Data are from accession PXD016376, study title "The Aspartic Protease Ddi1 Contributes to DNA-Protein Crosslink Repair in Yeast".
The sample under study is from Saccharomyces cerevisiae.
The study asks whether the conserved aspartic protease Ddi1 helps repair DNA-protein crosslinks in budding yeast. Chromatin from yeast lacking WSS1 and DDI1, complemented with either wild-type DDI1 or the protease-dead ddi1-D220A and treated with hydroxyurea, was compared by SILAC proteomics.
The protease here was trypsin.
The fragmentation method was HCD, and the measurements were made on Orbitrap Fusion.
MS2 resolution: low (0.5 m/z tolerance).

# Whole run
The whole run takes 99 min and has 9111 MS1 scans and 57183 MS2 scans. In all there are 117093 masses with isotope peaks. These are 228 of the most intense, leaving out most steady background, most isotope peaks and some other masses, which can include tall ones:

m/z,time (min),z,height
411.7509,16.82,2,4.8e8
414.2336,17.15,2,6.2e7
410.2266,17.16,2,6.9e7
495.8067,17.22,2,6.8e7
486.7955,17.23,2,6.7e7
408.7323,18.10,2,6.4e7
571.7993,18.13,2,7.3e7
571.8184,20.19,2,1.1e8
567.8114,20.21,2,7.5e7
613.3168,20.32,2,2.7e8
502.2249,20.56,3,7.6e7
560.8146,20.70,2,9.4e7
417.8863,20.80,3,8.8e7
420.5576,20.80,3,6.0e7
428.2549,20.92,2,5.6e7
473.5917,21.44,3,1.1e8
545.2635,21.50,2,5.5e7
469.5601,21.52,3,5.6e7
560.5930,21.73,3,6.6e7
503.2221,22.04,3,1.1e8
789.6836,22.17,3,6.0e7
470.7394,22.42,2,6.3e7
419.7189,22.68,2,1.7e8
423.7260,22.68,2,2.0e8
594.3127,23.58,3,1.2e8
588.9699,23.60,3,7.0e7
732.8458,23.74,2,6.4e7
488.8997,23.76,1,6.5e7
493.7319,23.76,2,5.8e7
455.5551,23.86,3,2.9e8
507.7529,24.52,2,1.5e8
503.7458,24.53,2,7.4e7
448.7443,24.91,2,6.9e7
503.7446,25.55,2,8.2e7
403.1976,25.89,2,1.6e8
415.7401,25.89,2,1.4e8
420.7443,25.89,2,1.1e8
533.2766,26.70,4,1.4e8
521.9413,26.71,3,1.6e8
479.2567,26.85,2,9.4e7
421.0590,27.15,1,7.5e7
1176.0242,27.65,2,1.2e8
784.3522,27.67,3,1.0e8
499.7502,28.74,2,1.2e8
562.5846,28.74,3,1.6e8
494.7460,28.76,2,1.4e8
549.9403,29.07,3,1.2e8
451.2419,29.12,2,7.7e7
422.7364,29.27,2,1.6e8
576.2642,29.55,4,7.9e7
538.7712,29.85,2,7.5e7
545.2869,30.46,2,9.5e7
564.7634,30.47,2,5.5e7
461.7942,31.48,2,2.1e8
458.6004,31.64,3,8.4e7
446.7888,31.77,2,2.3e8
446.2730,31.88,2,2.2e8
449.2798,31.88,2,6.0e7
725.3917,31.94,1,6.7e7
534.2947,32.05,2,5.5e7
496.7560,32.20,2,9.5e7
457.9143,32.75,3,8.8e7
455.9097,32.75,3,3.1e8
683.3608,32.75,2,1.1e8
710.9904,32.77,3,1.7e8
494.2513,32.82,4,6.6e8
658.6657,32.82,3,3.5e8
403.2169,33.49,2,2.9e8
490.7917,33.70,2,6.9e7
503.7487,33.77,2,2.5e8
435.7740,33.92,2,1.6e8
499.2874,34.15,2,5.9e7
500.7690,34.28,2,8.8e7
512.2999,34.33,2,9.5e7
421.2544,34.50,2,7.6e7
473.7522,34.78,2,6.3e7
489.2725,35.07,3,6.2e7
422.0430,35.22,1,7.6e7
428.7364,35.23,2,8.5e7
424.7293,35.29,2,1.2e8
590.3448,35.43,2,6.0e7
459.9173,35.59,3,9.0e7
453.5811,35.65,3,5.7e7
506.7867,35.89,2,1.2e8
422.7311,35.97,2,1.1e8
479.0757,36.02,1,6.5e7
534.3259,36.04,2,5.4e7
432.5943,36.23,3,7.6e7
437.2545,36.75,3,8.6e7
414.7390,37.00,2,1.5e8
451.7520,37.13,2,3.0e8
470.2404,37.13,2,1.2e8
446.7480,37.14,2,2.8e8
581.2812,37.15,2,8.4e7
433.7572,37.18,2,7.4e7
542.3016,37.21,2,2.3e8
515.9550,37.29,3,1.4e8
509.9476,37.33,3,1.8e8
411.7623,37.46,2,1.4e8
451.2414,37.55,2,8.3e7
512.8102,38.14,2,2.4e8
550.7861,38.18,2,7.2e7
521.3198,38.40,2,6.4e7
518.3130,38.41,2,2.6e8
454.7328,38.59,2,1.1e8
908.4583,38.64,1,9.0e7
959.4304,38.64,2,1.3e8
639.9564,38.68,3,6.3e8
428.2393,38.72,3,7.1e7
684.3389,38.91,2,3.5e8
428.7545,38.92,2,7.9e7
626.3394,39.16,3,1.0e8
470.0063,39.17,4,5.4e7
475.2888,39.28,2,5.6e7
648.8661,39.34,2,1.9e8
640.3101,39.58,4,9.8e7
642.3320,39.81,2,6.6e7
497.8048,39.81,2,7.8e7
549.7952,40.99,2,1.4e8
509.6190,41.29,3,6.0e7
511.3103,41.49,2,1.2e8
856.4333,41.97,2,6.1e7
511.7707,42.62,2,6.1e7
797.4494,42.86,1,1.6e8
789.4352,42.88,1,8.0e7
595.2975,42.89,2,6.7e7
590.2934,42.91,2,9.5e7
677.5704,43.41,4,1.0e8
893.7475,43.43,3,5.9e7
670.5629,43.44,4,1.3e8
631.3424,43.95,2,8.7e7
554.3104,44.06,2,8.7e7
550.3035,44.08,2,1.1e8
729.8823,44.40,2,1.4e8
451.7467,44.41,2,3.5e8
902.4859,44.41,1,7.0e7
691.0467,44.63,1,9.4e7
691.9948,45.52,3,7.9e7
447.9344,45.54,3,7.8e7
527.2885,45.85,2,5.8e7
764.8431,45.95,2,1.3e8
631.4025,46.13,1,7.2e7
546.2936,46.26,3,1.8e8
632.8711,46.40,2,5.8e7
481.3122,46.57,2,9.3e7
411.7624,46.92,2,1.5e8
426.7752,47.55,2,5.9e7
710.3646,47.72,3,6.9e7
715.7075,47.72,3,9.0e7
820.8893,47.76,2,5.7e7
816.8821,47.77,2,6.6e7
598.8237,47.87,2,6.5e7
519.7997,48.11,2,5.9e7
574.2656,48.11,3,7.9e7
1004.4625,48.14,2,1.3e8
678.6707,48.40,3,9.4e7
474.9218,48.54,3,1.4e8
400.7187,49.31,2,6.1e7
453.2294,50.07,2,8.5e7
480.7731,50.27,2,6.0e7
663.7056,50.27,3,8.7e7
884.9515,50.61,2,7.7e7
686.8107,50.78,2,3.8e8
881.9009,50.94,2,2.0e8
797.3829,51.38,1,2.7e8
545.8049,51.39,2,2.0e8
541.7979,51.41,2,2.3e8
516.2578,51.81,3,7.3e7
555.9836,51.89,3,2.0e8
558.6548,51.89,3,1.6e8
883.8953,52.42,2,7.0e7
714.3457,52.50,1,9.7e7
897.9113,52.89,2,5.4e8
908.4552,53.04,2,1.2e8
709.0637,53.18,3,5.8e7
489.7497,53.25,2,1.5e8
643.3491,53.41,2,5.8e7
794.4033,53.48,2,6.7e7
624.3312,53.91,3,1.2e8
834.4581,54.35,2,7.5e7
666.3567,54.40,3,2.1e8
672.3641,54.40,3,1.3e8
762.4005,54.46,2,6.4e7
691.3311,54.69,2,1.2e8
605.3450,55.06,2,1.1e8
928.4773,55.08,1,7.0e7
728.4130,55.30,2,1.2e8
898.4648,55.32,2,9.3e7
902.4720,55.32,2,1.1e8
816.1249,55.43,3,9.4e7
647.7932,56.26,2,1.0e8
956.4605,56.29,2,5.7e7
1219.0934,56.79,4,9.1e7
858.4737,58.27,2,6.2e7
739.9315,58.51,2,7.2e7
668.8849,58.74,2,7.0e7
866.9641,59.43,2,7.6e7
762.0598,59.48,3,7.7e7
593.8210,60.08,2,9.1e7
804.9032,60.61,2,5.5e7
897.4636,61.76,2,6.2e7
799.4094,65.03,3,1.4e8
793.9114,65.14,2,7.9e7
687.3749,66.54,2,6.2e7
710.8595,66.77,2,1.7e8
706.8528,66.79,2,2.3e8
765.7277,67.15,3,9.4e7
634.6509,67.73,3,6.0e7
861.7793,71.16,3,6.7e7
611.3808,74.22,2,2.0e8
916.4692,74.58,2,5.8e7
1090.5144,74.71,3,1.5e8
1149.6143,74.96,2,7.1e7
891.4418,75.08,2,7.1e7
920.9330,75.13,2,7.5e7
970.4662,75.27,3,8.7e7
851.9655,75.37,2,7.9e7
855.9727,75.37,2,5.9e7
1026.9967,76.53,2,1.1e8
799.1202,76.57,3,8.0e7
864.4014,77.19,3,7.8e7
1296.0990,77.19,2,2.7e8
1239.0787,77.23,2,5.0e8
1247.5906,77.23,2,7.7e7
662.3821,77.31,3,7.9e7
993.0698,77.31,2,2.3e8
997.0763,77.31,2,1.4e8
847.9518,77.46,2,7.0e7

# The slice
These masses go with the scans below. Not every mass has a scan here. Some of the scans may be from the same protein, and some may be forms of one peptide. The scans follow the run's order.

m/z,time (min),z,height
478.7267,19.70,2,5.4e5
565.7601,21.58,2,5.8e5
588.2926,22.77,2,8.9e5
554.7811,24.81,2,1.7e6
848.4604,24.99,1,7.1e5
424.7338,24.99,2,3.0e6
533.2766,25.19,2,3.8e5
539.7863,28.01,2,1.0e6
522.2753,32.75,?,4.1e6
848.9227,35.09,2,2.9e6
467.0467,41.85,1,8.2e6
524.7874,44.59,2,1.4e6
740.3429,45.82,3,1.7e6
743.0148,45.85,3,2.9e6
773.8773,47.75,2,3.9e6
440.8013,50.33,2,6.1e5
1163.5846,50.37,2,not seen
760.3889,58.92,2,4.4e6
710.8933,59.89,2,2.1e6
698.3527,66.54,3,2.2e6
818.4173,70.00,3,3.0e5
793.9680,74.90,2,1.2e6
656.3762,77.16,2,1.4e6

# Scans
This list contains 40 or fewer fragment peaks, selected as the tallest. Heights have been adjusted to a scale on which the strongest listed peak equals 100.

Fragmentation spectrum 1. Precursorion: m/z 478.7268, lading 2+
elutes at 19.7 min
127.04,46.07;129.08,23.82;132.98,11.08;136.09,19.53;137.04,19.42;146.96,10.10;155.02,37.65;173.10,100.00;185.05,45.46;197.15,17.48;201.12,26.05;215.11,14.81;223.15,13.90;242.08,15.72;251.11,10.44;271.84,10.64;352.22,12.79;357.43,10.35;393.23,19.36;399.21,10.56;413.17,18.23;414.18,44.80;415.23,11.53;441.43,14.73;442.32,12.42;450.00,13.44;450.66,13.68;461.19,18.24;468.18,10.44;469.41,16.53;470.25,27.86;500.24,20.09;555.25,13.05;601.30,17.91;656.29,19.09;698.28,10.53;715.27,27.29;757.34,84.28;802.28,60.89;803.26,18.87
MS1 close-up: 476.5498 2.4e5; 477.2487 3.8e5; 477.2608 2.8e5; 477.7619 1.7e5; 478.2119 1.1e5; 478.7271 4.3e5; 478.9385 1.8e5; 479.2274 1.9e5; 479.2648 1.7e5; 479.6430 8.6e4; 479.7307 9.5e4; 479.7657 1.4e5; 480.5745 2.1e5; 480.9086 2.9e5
Best hit: GPSNTWER(+10)
Est. probability: 99%
Marked peaks: y6 (802.28); a2 (127.04); y1 (185.05); b2 (155.02); y5 (715.27); y3 (500.24); y6 iso1 (803.26); y4 (601.30); b3 (242.08); y5-NH3 (698.28)

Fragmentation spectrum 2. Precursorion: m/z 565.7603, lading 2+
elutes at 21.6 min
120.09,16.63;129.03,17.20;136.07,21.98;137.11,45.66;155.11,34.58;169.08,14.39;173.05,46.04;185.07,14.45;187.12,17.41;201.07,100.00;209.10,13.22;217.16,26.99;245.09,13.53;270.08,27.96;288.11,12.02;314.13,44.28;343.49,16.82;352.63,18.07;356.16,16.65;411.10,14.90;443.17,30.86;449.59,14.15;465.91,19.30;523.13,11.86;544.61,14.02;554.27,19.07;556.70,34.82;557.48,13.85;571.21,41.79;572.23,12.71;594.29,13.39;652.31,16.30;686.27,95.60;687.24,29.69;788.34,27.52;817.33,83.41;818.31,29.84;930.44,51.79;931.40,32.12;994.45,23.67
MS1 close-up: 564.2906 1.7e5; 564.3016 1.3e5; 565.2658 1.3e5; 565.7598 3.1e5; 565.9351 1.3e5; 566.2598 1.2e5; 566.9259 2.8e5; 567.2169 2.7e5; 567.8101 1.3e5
Best hit: AELMDQSGNR(+10)
Est. probability: 99%
Marked peaks: b2 (201.07); y6 (686.27); y7 (817.33); y8 (930.44); a2 (173.05); b3 (314.13); y5 (571.21); precursor-H2O++ (556.70); y8 iso1 (931.40); y4 (443.17); y7 iso1 (818.31); y6 iso1 (687.24); y8++ (465.91); y5-NH3 (554.27); y3 (356.16); y1 (185.07); y5 iso1 (572.23)

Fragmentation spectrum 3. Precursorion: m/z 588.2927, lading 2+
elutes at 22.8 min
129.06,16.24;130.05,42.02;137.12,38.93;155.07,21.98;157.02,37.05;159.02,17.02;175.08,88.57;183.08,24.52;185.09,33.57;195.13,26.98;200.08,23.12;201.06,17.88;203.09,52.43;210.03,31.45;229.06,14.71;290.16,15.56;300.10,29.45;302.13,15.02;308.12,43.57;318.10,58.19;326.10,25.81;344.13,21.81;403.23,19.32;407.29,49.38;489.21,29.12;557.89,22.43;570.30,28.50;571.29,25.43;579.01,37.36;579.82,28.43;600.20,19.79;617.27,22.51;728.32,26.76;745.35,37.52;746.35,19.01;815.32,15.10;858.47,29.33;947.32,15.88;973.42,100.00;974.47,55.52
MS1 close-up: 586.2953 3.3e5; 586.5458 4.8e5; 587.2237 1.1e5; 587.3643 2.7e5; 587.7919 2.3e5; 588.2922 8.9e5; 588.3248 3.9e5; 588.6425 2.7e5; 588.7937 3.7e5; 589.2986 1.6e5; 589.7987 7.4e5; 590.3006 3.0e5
Best hit: TTDLQQYGNK(+8)
Est. probability: 99%
Marked peaks: y8 (973.42); a2 (175.08); b3 (318.10); y8 iso1 (974.47); b2 (203.09); y3-H2O (308.12); y1-H2O (137.12); y6 (745.35); precursor-H2O++ (579.01); b2-H2O (185.09); b3-H2O (300.10); y7 (858.47); y4 (489.21); y6-NH3 (728.32); y3 (326.10); y5 (617.27); y1 (155.07); y5-NH3 (600.20); a4 (403.23); y6 iso1 (746.35); a3 (290.16)

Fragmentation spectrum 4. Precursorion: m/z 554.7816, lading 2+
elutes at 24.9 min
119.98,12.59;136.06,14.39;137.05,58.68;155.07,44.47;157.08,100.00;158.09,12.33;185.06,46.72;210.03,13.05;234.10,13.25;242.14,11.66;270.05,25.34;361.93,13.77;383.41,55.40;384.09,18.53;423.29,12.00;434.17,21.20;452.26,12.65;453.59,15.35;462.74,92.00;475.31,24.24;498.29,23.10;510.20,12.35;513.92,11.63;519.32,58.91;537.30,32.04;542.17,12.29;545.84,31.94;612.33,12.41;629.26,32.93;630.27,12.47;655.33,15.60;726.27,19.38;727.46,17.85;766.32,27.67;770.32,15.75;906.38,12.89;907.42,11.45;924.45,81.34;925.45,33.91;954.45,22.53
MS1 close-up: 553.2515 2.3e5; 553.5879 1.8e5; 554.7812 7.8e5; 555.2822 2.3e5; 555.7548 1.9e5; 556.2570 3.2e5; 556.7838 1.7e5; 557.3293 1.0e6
Best hit: ALGTHMDIDK(+8)
Est. probability: 99%
Marked peaks: a2 (157.08); y8++ (462.74); y8 (924.45); y9++ (519.32); y1-H2O (137.05); b2 (185.06); y1 (155.07); y8 iso1 (925.45); y5 (629.26); precursor-H2O++ (545.84); y6 (766.32); y2 (270.05); y4 (498.29); b9 (954.45); y7++ (434.17); b7 (726.27); y8-H2O (906.38); a5 (452.26); y5 iso1 (630.27); y5-NH3 (612.33); b3 (242.14)

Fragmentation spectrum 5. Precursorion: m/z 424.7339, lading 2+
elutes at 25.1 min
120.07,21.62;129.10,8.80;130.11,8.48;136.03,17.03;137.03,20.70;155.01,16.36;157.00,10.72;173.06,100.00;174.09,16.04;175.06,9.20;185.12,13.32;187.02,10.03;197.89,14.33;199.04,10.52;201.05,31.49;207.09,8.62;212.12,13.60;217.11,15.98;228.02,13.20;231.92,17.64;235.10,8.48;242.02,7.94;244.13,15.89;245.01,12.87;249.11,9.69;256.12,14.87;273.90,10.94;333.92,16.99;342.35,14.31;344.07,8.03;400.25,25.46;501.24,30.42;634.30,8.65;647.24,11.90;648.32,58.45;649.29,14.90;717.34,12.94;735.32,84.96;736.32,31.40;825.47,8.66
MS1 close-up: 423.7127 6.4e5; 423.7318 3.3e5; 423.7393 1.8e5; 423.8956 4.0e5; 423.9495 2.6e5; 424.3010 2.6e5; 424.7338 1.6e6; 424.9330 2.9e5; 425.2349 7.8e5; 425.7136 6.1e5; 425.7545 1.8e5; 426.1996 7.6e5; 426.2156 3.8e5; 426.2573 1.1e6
Best hit: ISFTGSTK(+8)
Est. probability: 99%
Marked peaks: a2 (173.06); y7 (735.32); y6 (648.32); b2 (201.05); y7 iso1 (736.32); y5 (501.24); y4 (400.25); immonium F (120.07); y1-H2O (137.03); y1 (155.01); y6 iso1 (649.29); y2 (256.12); y7-H2O (717.34); y5-H2O++ (242.02)

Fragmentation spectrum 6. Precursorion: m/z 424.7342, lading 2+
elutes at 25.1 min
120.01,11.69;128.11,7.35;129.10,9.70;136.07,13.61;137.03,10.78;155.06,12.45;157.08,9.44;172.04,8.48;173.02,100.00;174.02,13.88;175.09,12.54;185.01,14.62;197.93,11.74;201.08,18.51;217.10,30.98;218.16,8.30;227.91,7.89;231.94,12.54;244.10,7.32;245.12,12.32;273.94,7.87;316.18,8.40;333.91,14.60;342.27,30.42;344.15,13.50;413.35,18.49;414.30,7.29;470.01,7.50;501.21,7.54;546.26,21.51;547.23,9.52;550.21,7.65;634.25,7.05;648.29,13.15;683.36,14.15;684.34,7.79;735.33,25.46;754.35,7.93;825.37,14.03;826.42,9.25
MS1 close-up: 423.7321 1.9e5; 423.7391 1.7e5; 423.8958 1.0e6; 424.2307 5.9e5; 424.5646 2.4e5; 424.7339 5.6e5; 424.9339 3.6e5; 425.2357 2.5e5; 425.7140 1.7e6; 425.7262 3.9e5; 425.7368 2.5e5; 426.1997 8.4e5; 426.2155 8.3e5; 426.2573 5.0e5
Same precursor as scan 5 and at about the same time. Recurring here: scan 5's b2, y1, y5, y6 and y7.
Best hit: ISFTGSTK(+8)
Est. probability: 98%
Marked peaks: a2 (173.02); y7 (735.33); b2 (201.08); y6 (648.29); y1 (155.06); immonium F (120.01); y5 (501.21)

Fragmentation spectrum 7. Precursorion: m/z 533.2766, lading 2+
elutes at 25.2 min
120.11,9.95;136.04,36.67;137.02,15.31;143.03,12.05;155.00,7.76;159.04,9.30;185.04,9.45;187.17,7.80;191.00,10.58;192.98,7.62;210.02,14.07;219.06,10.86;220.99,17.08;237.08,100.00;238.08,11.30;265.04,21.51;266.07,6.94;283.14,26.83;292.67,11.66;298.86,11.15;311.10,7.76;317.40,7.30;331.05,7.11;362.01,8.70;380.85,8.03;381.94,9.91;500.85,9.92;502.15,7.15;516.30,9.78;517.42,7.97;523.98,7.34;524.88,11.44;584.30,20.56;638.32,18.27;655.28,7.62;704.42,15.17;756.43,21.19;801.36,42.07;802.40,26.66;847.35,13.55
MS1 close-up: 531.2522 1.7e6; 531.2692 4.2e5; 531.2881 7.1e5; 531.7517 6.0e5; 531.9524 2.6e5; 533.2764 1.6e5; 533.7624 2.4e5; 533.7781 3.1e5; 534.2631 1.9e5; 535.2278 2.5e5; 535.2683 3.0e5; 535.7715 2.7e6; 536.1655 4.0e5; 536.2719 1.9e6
Best hit: TYYNQLQK(+8)
Est. probability: 99%
Marked peaks: a2 (237.08); y6 (801.36); immonium Y (136.04); y2 (283.14); y6 iso1 (802.40); b2 (265.04); y5 (638.32); y1 (155.00)

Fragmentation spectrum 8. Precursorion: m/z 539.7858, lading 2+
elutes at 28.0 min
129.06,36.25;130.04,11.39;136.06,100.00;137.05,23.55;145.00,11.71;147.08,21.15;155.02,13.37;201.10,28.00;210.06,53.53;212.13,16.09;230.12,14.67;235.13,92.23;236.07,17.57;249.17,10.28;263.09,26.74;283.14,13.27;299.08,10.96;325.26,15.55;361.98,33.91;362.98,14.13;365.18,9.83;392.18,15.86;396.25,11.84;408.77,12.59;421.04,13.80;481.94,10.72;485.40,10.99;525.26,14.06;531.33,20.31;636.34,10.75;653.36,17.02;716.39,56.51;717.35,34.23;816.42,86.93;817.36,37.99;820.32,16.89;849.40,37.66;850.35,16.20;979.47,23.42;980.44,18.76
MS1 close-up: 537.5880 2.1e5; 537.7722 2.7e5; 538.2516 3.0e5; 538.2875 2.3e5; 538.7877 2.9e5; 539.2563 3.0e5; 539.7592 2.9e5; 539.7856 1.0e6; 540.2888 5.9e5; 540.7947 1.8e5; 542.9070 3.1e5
Best hit: VYYQEIQK(+8)
Est. probability: 99%
Marked peaks: immonium Y (136.06); a2 (235.13); y6 (816.42); y6 iso1 (817.36); b2 (263.09); y7 (979.47); y5 (653.36); y4 (525.26); y1 (155.02); y2 (283.14); y6++ (408.77); y3 (396.25); y5-NH3 (636.34)

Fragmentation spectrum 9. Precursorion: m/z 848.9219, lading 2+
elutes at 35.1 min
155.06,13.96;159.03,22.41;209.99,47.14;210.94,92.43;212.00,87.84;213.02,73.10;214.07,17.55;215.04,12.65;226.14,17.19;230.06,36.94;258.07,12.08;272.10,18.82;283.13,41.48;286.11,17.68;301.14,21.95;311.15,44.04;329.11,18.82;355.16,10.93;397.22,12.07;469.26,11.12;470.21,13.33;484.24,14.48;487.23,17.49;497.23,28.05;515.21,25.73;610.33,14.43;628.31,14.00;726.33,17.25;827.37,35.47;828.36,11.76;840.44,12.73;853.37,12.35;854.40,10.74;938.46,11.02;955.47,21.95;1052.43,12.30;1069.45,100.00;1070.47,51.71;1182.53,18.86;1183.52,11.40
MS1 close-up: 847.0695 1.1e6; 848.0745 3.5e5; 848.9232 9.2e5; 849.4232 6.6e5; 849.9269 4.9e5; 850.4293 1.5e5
Best hit: AGTVWINQTNQEEAK(+8)
Est. probability: 99%
Marked peaks: y9 (1069.45); y9 iso1 (1070.47); b4-H2O (311.15); b3 (230.06); y7 (827.37); b5-H2O (497.23); b5 (515.21); immonium W (159.03); a4 (301.14); y8 (955.47); y10 (1182.53); b4 (329.11); a5 (487.23); y6 (726.33); y2 (226.14); y4 (484.24); b6-H2O (610.33); b6 (628.31); y1 (155.06); b8-NH3 (853.37); y9-NH3 (1052.43); y7 iso1 (828.36); y10 iso1 (1183.52); y8-H2O++ (469.26); y8-NH3 (938.46); y3 (355.16)

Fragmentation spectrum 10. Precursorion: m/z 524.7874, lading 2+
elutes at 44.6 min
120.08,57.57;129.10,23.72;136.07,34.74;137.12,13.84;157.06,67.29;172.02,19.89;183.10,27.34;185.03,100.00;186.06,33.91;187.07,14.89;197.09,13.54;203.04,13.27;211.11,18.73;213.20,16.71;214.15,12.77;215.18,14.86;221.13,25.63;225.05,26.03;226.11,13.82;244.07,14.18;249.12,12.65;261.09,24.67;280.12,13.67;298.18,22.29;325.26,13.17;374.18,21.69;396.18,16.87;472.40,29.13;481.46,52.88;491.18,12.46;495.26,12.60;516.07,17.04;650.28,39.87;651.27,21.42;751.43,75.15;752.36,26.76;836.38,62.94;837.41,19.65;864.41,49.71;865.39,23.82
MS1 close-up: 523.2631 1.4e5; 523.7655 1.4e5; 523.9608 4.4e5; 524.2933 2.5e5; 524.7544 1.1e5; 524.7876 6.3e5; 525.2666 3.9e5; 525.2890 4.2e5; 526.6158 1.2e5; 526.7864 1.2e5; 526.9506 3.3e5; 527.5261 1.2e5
Best hit: unidentified

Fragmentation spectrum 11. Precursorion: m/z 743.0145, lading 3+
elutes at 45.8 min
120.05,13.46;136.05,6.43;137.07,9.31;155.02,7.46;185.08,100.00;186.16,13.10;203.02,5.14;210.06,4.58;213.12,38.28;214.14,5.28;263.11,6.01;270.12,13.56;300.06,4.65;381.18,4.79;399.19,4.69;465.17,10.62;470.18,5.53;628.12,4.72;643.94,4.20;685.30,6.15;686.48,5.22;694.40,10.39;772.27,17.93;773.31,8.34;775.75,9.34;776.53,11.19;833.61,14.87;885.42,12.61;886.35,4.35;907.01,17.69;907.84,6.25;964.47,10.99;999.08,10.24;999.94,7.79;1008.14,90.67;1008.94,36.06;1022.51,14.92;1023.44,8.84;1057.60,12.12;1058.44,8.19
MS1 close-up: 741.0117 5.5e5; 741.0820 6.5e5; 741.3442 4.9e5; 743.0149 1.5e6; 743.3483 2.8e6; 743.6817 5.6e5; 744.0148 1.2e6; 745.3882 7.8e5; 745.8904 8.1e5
Best hit: IVSDFDYTTYHISNTAEDK(+8)
Est. probability: 99%
Marked peaks: a2 (185.08); y17++ (1008.14); b2 (213.12); y7 (772.27); y15++ (907.01); y9 (1022.51); y14++ (833.61); y2 (270.12); immonium F (120.05); y8 (885.42); y18++ (1057.60); y16++ (964.47); y12++ (694.40); y17-H2O++ (999.08); y13++ (775.75); y1-H2O (137.07); y9 iso1 (1023.44); y7 iso1 (773.31); y1 (155.02); immonium Y (136.05); y6 (685.30); y4 (470.18); y3-H2O (381.18); y3 (399.19); b3 (300.06); y8 iso1 (886.35); y11++ (643.94)

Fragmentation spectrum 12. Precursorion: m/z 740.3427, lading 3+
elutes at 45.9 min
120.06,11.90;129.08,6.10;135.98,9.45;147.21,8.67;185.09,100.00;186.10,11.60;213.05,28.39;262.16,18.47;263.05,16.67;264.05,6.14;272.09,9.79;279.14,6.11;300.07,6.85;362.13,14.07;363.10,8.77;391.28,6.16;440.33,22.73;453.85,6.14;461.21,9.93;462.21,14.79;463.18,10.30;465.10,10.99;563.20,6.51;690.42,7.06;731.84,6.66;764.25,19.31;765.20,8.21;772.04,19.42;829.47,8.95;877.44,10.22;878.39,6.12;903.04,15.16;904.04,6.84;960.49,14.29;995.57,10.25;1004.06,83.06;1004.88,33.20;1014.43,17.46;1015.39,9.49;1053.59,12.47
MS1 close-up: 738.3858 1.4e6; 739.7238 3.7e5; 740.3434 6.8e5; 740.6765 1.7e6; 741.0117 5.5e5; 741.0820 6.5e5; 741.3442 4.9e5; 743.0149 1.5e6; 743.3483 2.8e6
Relative to scan 11, this peptide measures about 8.02 Da lighter. The peaks in common include that scan's b2 and b3. Shifted by that mass: that scan's y1 to 147.21, y2 to 262.16, y3 to 391.28, y4 to 462.21, y7 to 764.25.
Best hit: IVSDFDYTTYHISNTAEDK
Est. probability: 99%
Marked peaks: a2 (185.09); y17++ (1004.06); b2 (213.05); y13++ or b13++ (772.04); y7 (764.25); y2 (262.16); y9 (1014.43); y15++ (903.04); y4 (462.21); y16++ (960.49); y18++ (1053.59); immonium F (120.06); y8 (877.44); a3 (272.09); y9 iso1 (1015.39); immonium Y (135.98); y14++ (829.47); y1 (147.21); y7 iso1 (765.20); y12++ (690.42); b3 (300.07); y5 (563.20); y3 (391.28); y8 iso1 (878.39); y1-H2O (129.08)

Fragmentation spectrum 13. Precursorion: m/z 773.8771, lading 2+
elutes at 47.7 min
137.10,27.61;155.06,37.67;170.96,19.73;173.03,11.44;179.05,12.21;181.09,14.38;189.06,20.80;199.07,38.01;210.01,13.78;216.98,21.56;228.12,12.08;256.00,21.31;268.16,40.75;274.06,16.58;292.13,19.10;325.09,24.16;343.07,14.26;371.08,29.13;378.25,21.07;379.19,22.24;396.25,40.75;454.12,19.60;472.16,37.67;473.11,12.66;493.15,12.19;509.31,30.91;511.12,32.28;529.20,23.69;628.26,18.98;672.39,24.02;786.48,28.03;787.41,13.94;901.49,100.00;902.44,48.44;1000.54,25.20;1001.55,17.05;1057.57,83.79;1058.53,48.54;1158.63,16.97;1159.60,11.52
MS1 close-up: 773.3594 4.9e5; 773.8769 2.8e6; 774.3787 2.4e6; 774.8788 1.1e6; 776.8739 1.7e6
Best hit: ESGDTGVDNYLQIK(+8)
Est. probability: 99%
Marked peaks: y7 (901.49); y9 (1057.57); y9 iso1 (1058.53); y7 iso1 (902.44); y2 (268.16); y3 (396.25); b2-H2O (199.07); y1 (155.06); b5-H2O (472.16); y4 (509.31); b4-H2O (371.08); y6 (786.48); y1-H2O (137.10); y8 (1000.54); y5 (672.39); b6-H2O (529.20); y3-NH3 (379.19); b2 (216.98); b3-H2O (256.00); y3-H2O (378.25); a2 (189.06); b7-H2O (628.26); y8 iso1 (1001.55); y10 (1158.63); b3 (274.06); y6 iso1 (787.41); b5-H2O iso1 (473.11); y10 iso1 (1159.60)

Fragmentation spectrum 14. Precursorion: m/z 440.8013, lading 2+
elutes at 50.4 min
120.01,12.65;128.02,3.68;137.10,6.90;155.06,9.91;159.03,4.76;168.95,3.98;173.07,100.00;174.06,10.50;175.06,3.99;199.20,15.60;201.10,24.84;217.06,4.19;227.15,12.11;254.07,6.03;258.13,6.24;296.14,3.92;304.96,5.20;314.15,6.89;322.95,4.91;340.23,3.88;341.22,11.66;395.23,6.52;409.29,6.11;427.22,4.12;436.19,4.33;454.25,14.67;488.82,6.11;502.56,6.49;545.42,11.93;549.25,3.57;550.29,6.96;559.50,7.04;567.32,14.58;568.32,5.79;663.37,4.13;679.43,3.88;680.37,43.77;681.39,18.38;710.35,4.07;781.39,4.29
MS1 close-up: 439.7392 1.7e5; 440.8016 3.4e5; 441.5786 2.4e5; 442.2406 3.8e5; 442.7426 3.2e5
Best hit: SILLLSVK(+8)
Est. probability: 99%
Marked peaks: a2 (173.07); y6 (680.37); b2 (201.10); y6 iso1 (681.39); y4 (454.25); y5 (567.32); y3 (341.22); y1 (155.06); y5-NH3 (550.29); y1-H2O (137.10); b3 (314.15); b4-H2O (409.29); y2 (254.07); y5 iso1 (568.32); y4-H2O (436.19); y6-NH3 (663.37); b4 (427.22); b3-H2O (296.14); y5-H2O (549.25)

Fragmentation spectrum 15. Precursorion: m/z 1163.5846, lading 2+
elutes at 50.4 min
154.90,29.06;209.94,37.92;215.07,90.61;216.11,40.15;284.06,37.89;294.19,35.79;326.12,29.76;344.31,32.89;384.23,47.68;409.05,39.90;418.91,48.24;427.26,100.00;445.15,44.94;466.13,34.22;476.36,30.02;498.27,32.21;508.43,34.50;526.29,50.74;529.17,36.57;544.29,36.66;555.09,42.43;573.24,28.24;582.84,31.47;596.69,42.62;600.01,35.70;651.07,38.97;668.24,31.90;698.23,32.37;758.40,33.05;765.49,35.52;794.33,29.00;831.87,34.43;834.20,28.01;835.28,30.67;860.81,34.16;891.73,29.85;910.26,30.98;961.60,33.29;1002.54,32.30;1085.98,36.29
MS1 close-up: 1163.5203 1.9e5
Best hit: TIETVNPATGEPITSFQAANEK(+8)
Est. probability: 85%
Marked peaks: b2 (215.07); b5-H2O (526.29); b4 (445.15); y2 (284.06); b5 (544.29); b3 (344.31); y6 (668.24); y17++ (891.73); b3-H2O (326.12); y1 (154.90)

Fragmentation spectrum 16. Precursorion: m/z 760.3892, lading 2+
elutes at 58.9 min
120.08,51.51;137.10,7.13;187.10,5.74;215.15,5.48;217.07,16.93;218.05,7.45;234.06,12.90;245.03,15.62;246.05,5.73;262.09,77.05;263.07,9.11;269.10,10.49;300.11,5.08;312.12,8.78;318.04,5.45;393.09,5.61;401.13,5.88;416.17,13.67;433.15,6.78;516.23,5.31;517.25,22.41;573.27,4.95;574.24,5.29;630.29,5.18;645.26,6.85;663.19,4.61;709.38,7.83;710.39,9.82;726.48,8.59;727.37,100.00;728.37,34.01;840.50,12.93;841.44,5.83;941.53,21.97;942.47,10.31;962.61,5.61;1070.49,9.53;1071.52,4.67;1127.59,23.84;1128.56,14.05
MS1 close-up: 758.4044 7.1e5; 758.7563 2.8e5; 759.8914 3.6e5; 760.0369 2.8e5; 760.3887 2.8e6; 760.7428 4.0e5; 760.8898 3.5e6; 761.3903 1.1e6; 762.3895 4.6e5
Best hit: FNMGETIPLTFNK(+8)
Est. probability: 99%
Marked peaks: y6 (727.37); b2 (262.09); y6 iso1 (728.37); y10 (1127.59); y4 (517.25); y8 (941.53); b2-NH3 (245.03); y10 iso1 (1128.56); y3 (416.17); y7 (840.50); a2 (234.06); y2 (269.10); y8 iso1 (942.47); y6-NH3 (710.39); y9 (1070.49); y6-H2O (709.38); y1-H2O (137.10); b4-NH3 (433.15); y7 iso1 (841.44); b3 (393.09); y5 (630.29); y9 iso1 (1071.52); b6-NH3 (663.19)

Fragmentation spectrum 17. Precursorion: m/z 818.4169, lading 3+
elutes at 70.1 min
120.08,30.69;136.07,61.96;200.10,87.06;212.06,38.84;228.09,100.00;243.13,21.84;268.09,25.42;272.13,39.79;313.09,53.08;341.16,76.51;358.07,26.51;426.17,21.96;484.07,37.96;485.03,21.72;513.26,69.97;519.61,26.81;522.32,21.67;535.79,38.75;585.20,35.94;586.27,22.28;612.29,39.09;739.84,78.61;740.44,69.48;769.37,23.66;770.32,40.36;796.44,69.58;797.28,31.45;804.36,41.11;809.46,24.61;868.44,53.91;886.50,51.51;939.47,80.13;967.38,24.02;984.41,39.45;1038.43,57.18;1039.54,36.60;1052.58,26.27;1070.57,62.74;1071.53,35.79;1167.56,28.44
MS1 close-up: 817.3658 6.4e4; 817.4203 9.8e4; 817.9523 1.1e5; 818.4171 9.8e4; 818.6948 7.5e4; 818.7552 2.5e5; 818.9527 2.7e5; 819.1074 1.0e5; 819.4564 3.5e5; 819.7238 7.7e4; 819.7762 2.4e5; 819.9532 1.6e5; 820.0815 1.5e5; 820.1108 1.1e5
Best hit: RGDQSFLYALMTPELEEVNLK
Est. probability: 90%
Marked peaks: y9 (1070.57); immonium Y (136.07); b9 (1038.43); b7 (804.36); y9++ (535.79); b9 iso1 (1039.54); y9 iso1 (1071.53); immonium F (120.08); b9++ (519.61); y9-H2O (1052.58); b8 (967.38); y2-NH3 (243.13)

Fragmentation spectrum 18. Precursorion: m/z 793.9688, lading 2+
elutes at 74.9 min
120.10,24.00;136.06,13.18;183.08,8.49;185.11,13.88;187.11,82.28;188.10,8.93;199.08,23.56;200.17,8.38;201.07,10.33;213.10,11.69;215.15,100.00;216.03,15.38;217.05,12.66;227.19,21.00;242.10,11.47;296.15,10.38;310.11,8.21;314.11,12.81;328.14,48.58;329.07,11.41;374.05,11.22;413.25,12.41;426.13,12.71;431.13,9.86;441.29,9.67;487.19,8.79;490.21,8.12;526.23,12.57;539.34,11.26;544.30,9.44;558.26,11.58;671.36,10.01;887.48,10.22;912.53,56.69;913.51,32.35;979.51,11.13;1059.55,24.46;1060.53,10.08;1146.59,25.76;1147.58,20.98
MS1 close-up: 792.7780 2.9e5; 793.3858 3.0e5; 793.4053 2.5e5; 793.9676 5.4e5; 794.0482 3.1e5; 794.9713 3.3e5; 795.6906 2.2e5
Best hit: TIILSFPFELAISK(+8)
Est. probability: 99%
Marked peaks: b2 (215.15); a2 (187.11); y8 (912.53); b3 (328.14); y8 iso1 (913.51); y10 (1146.59); y9 (1059.55); immonium F (120.10); y10 iso1 (1147.58); y4 (426.13); a4 (413.25); y2 (242.10); y5 (539.34); y9 iso1 (1060.53); b4 (441.29); b3-H2O (310.11)

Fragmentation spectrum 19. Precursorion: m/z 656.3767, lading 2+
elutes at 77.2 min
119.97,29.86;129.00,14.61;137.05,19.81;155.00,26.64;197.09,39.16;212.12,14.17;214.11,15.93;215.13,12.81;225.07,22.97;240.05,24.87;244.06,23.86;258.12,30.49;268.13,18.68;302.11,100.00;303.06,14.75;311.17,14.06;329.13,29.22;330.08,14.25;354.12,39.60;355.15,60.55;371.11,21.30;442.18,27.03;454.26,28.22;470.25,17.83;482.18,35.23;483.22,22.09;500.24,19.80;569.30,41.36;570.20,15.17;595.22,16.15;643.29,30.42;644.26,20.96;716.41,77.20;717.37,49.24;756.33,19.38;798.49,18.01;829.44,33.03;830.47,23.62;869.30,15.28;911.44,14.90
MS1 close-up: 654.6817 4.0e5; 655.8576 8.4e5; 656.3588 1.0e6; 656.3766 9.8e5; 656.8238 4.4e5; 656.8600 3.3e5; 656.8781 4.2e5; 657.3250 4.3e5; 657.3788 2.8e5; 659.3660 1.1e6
Best hit: VPFGVVAQIVPW
Est. probability: 70%
Marked peaks: y2 (302.11); b2 (197.09); b5-H2O (482.18); immonium F (119.97); b5 (500.24); b8 (798.49); y8 or b9 (911.44)

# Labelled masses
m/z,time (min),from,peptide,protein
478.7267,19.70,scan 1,GPSNTWER(+10),PBR1
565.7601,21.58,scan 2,AELMDQSGNR(+10),FMP10
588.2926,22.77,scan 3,TTDLQQYGNK(+8),FMP10
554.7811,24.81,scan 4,ALGTHMDIDK(+8),ALD3
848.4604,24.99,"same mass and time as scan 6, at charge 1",ISFTGSTK(+8),ALD3 (or a close relative)
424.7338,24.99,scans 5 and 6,ISFTGSTK(+8),ALD3 (or a close relative)
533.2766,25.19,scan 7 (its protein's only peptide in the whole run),TYYNQLQK(+8),GIP4 (rests on one peptide)
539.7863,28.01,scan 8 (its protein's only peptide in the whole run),VYYQEIQK(+8),RTF1 (rests on one peptide)
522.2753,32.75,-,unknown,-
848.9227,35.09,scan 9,AGTVWINQTNQEEAK(+8),ALD3
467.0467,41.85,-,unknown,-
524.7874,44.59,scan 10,unknown,-
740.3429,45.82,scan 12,IVSDFDYTTYHISNTAEDK,ARC35
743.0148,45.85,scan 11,IVSDFDYTTYHISNTAEDK(+8),ARC35
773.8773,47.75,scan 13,ESGDTGVDNYLQIK(+8),ALD3
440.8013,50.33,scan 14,SILLLSVK(+8),ARC35
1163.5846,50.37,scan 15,TIETVNPATGEPITSFQAANEK(+8),ALD3 (or a close relative)
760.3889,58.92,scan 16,FNMGETIPLTFNK(+8),ALD3
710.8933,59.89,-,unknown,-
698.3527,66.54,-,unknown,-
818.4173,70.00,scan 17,RGDQSFLYALMTPELEEVNLK,PBR1
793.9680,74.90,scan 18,TIILSFPFELAISK(+8),ARC35
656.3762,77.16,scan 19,VPFGVVAQIVPW (uncertain),"ALD3 (or a close relative), if the peptide is right"

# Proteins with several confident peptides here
- Scans 1 and 17: 2 peptides of Uncharacterized oxidoreductase YNL181W (PBR1, P53878). These scans cover residues 42-49 and 317-337 of its 407 residues.
- Scans 2 and 3: 2 peptides of Uncharacterized mitochondrial membrane protein FMP10 (FMP10, P40098). These scans cover residues 201-210 and 215-224 of its 244 residues.
- Scans 4, 5, 6, 9, 13, 15 and 16: 6 peptides of Aldehyde dehydrogenase [NAD(P)+] 2 (ALD3, P54114). These scans cover residues 37-58, 138-150, 231-248, 455-469 and 483-496 of its 506 residues. 2 of the peptides could also come from a close relative. Scan 19 may belong here too.
- Scans 11, 12, 14 and 18: 3 peptides of Actin-related protein 2/3 complex subunit 2 (ARC35, P53731). These scans cover residues 33-59 and 125-138 of its 342 residues.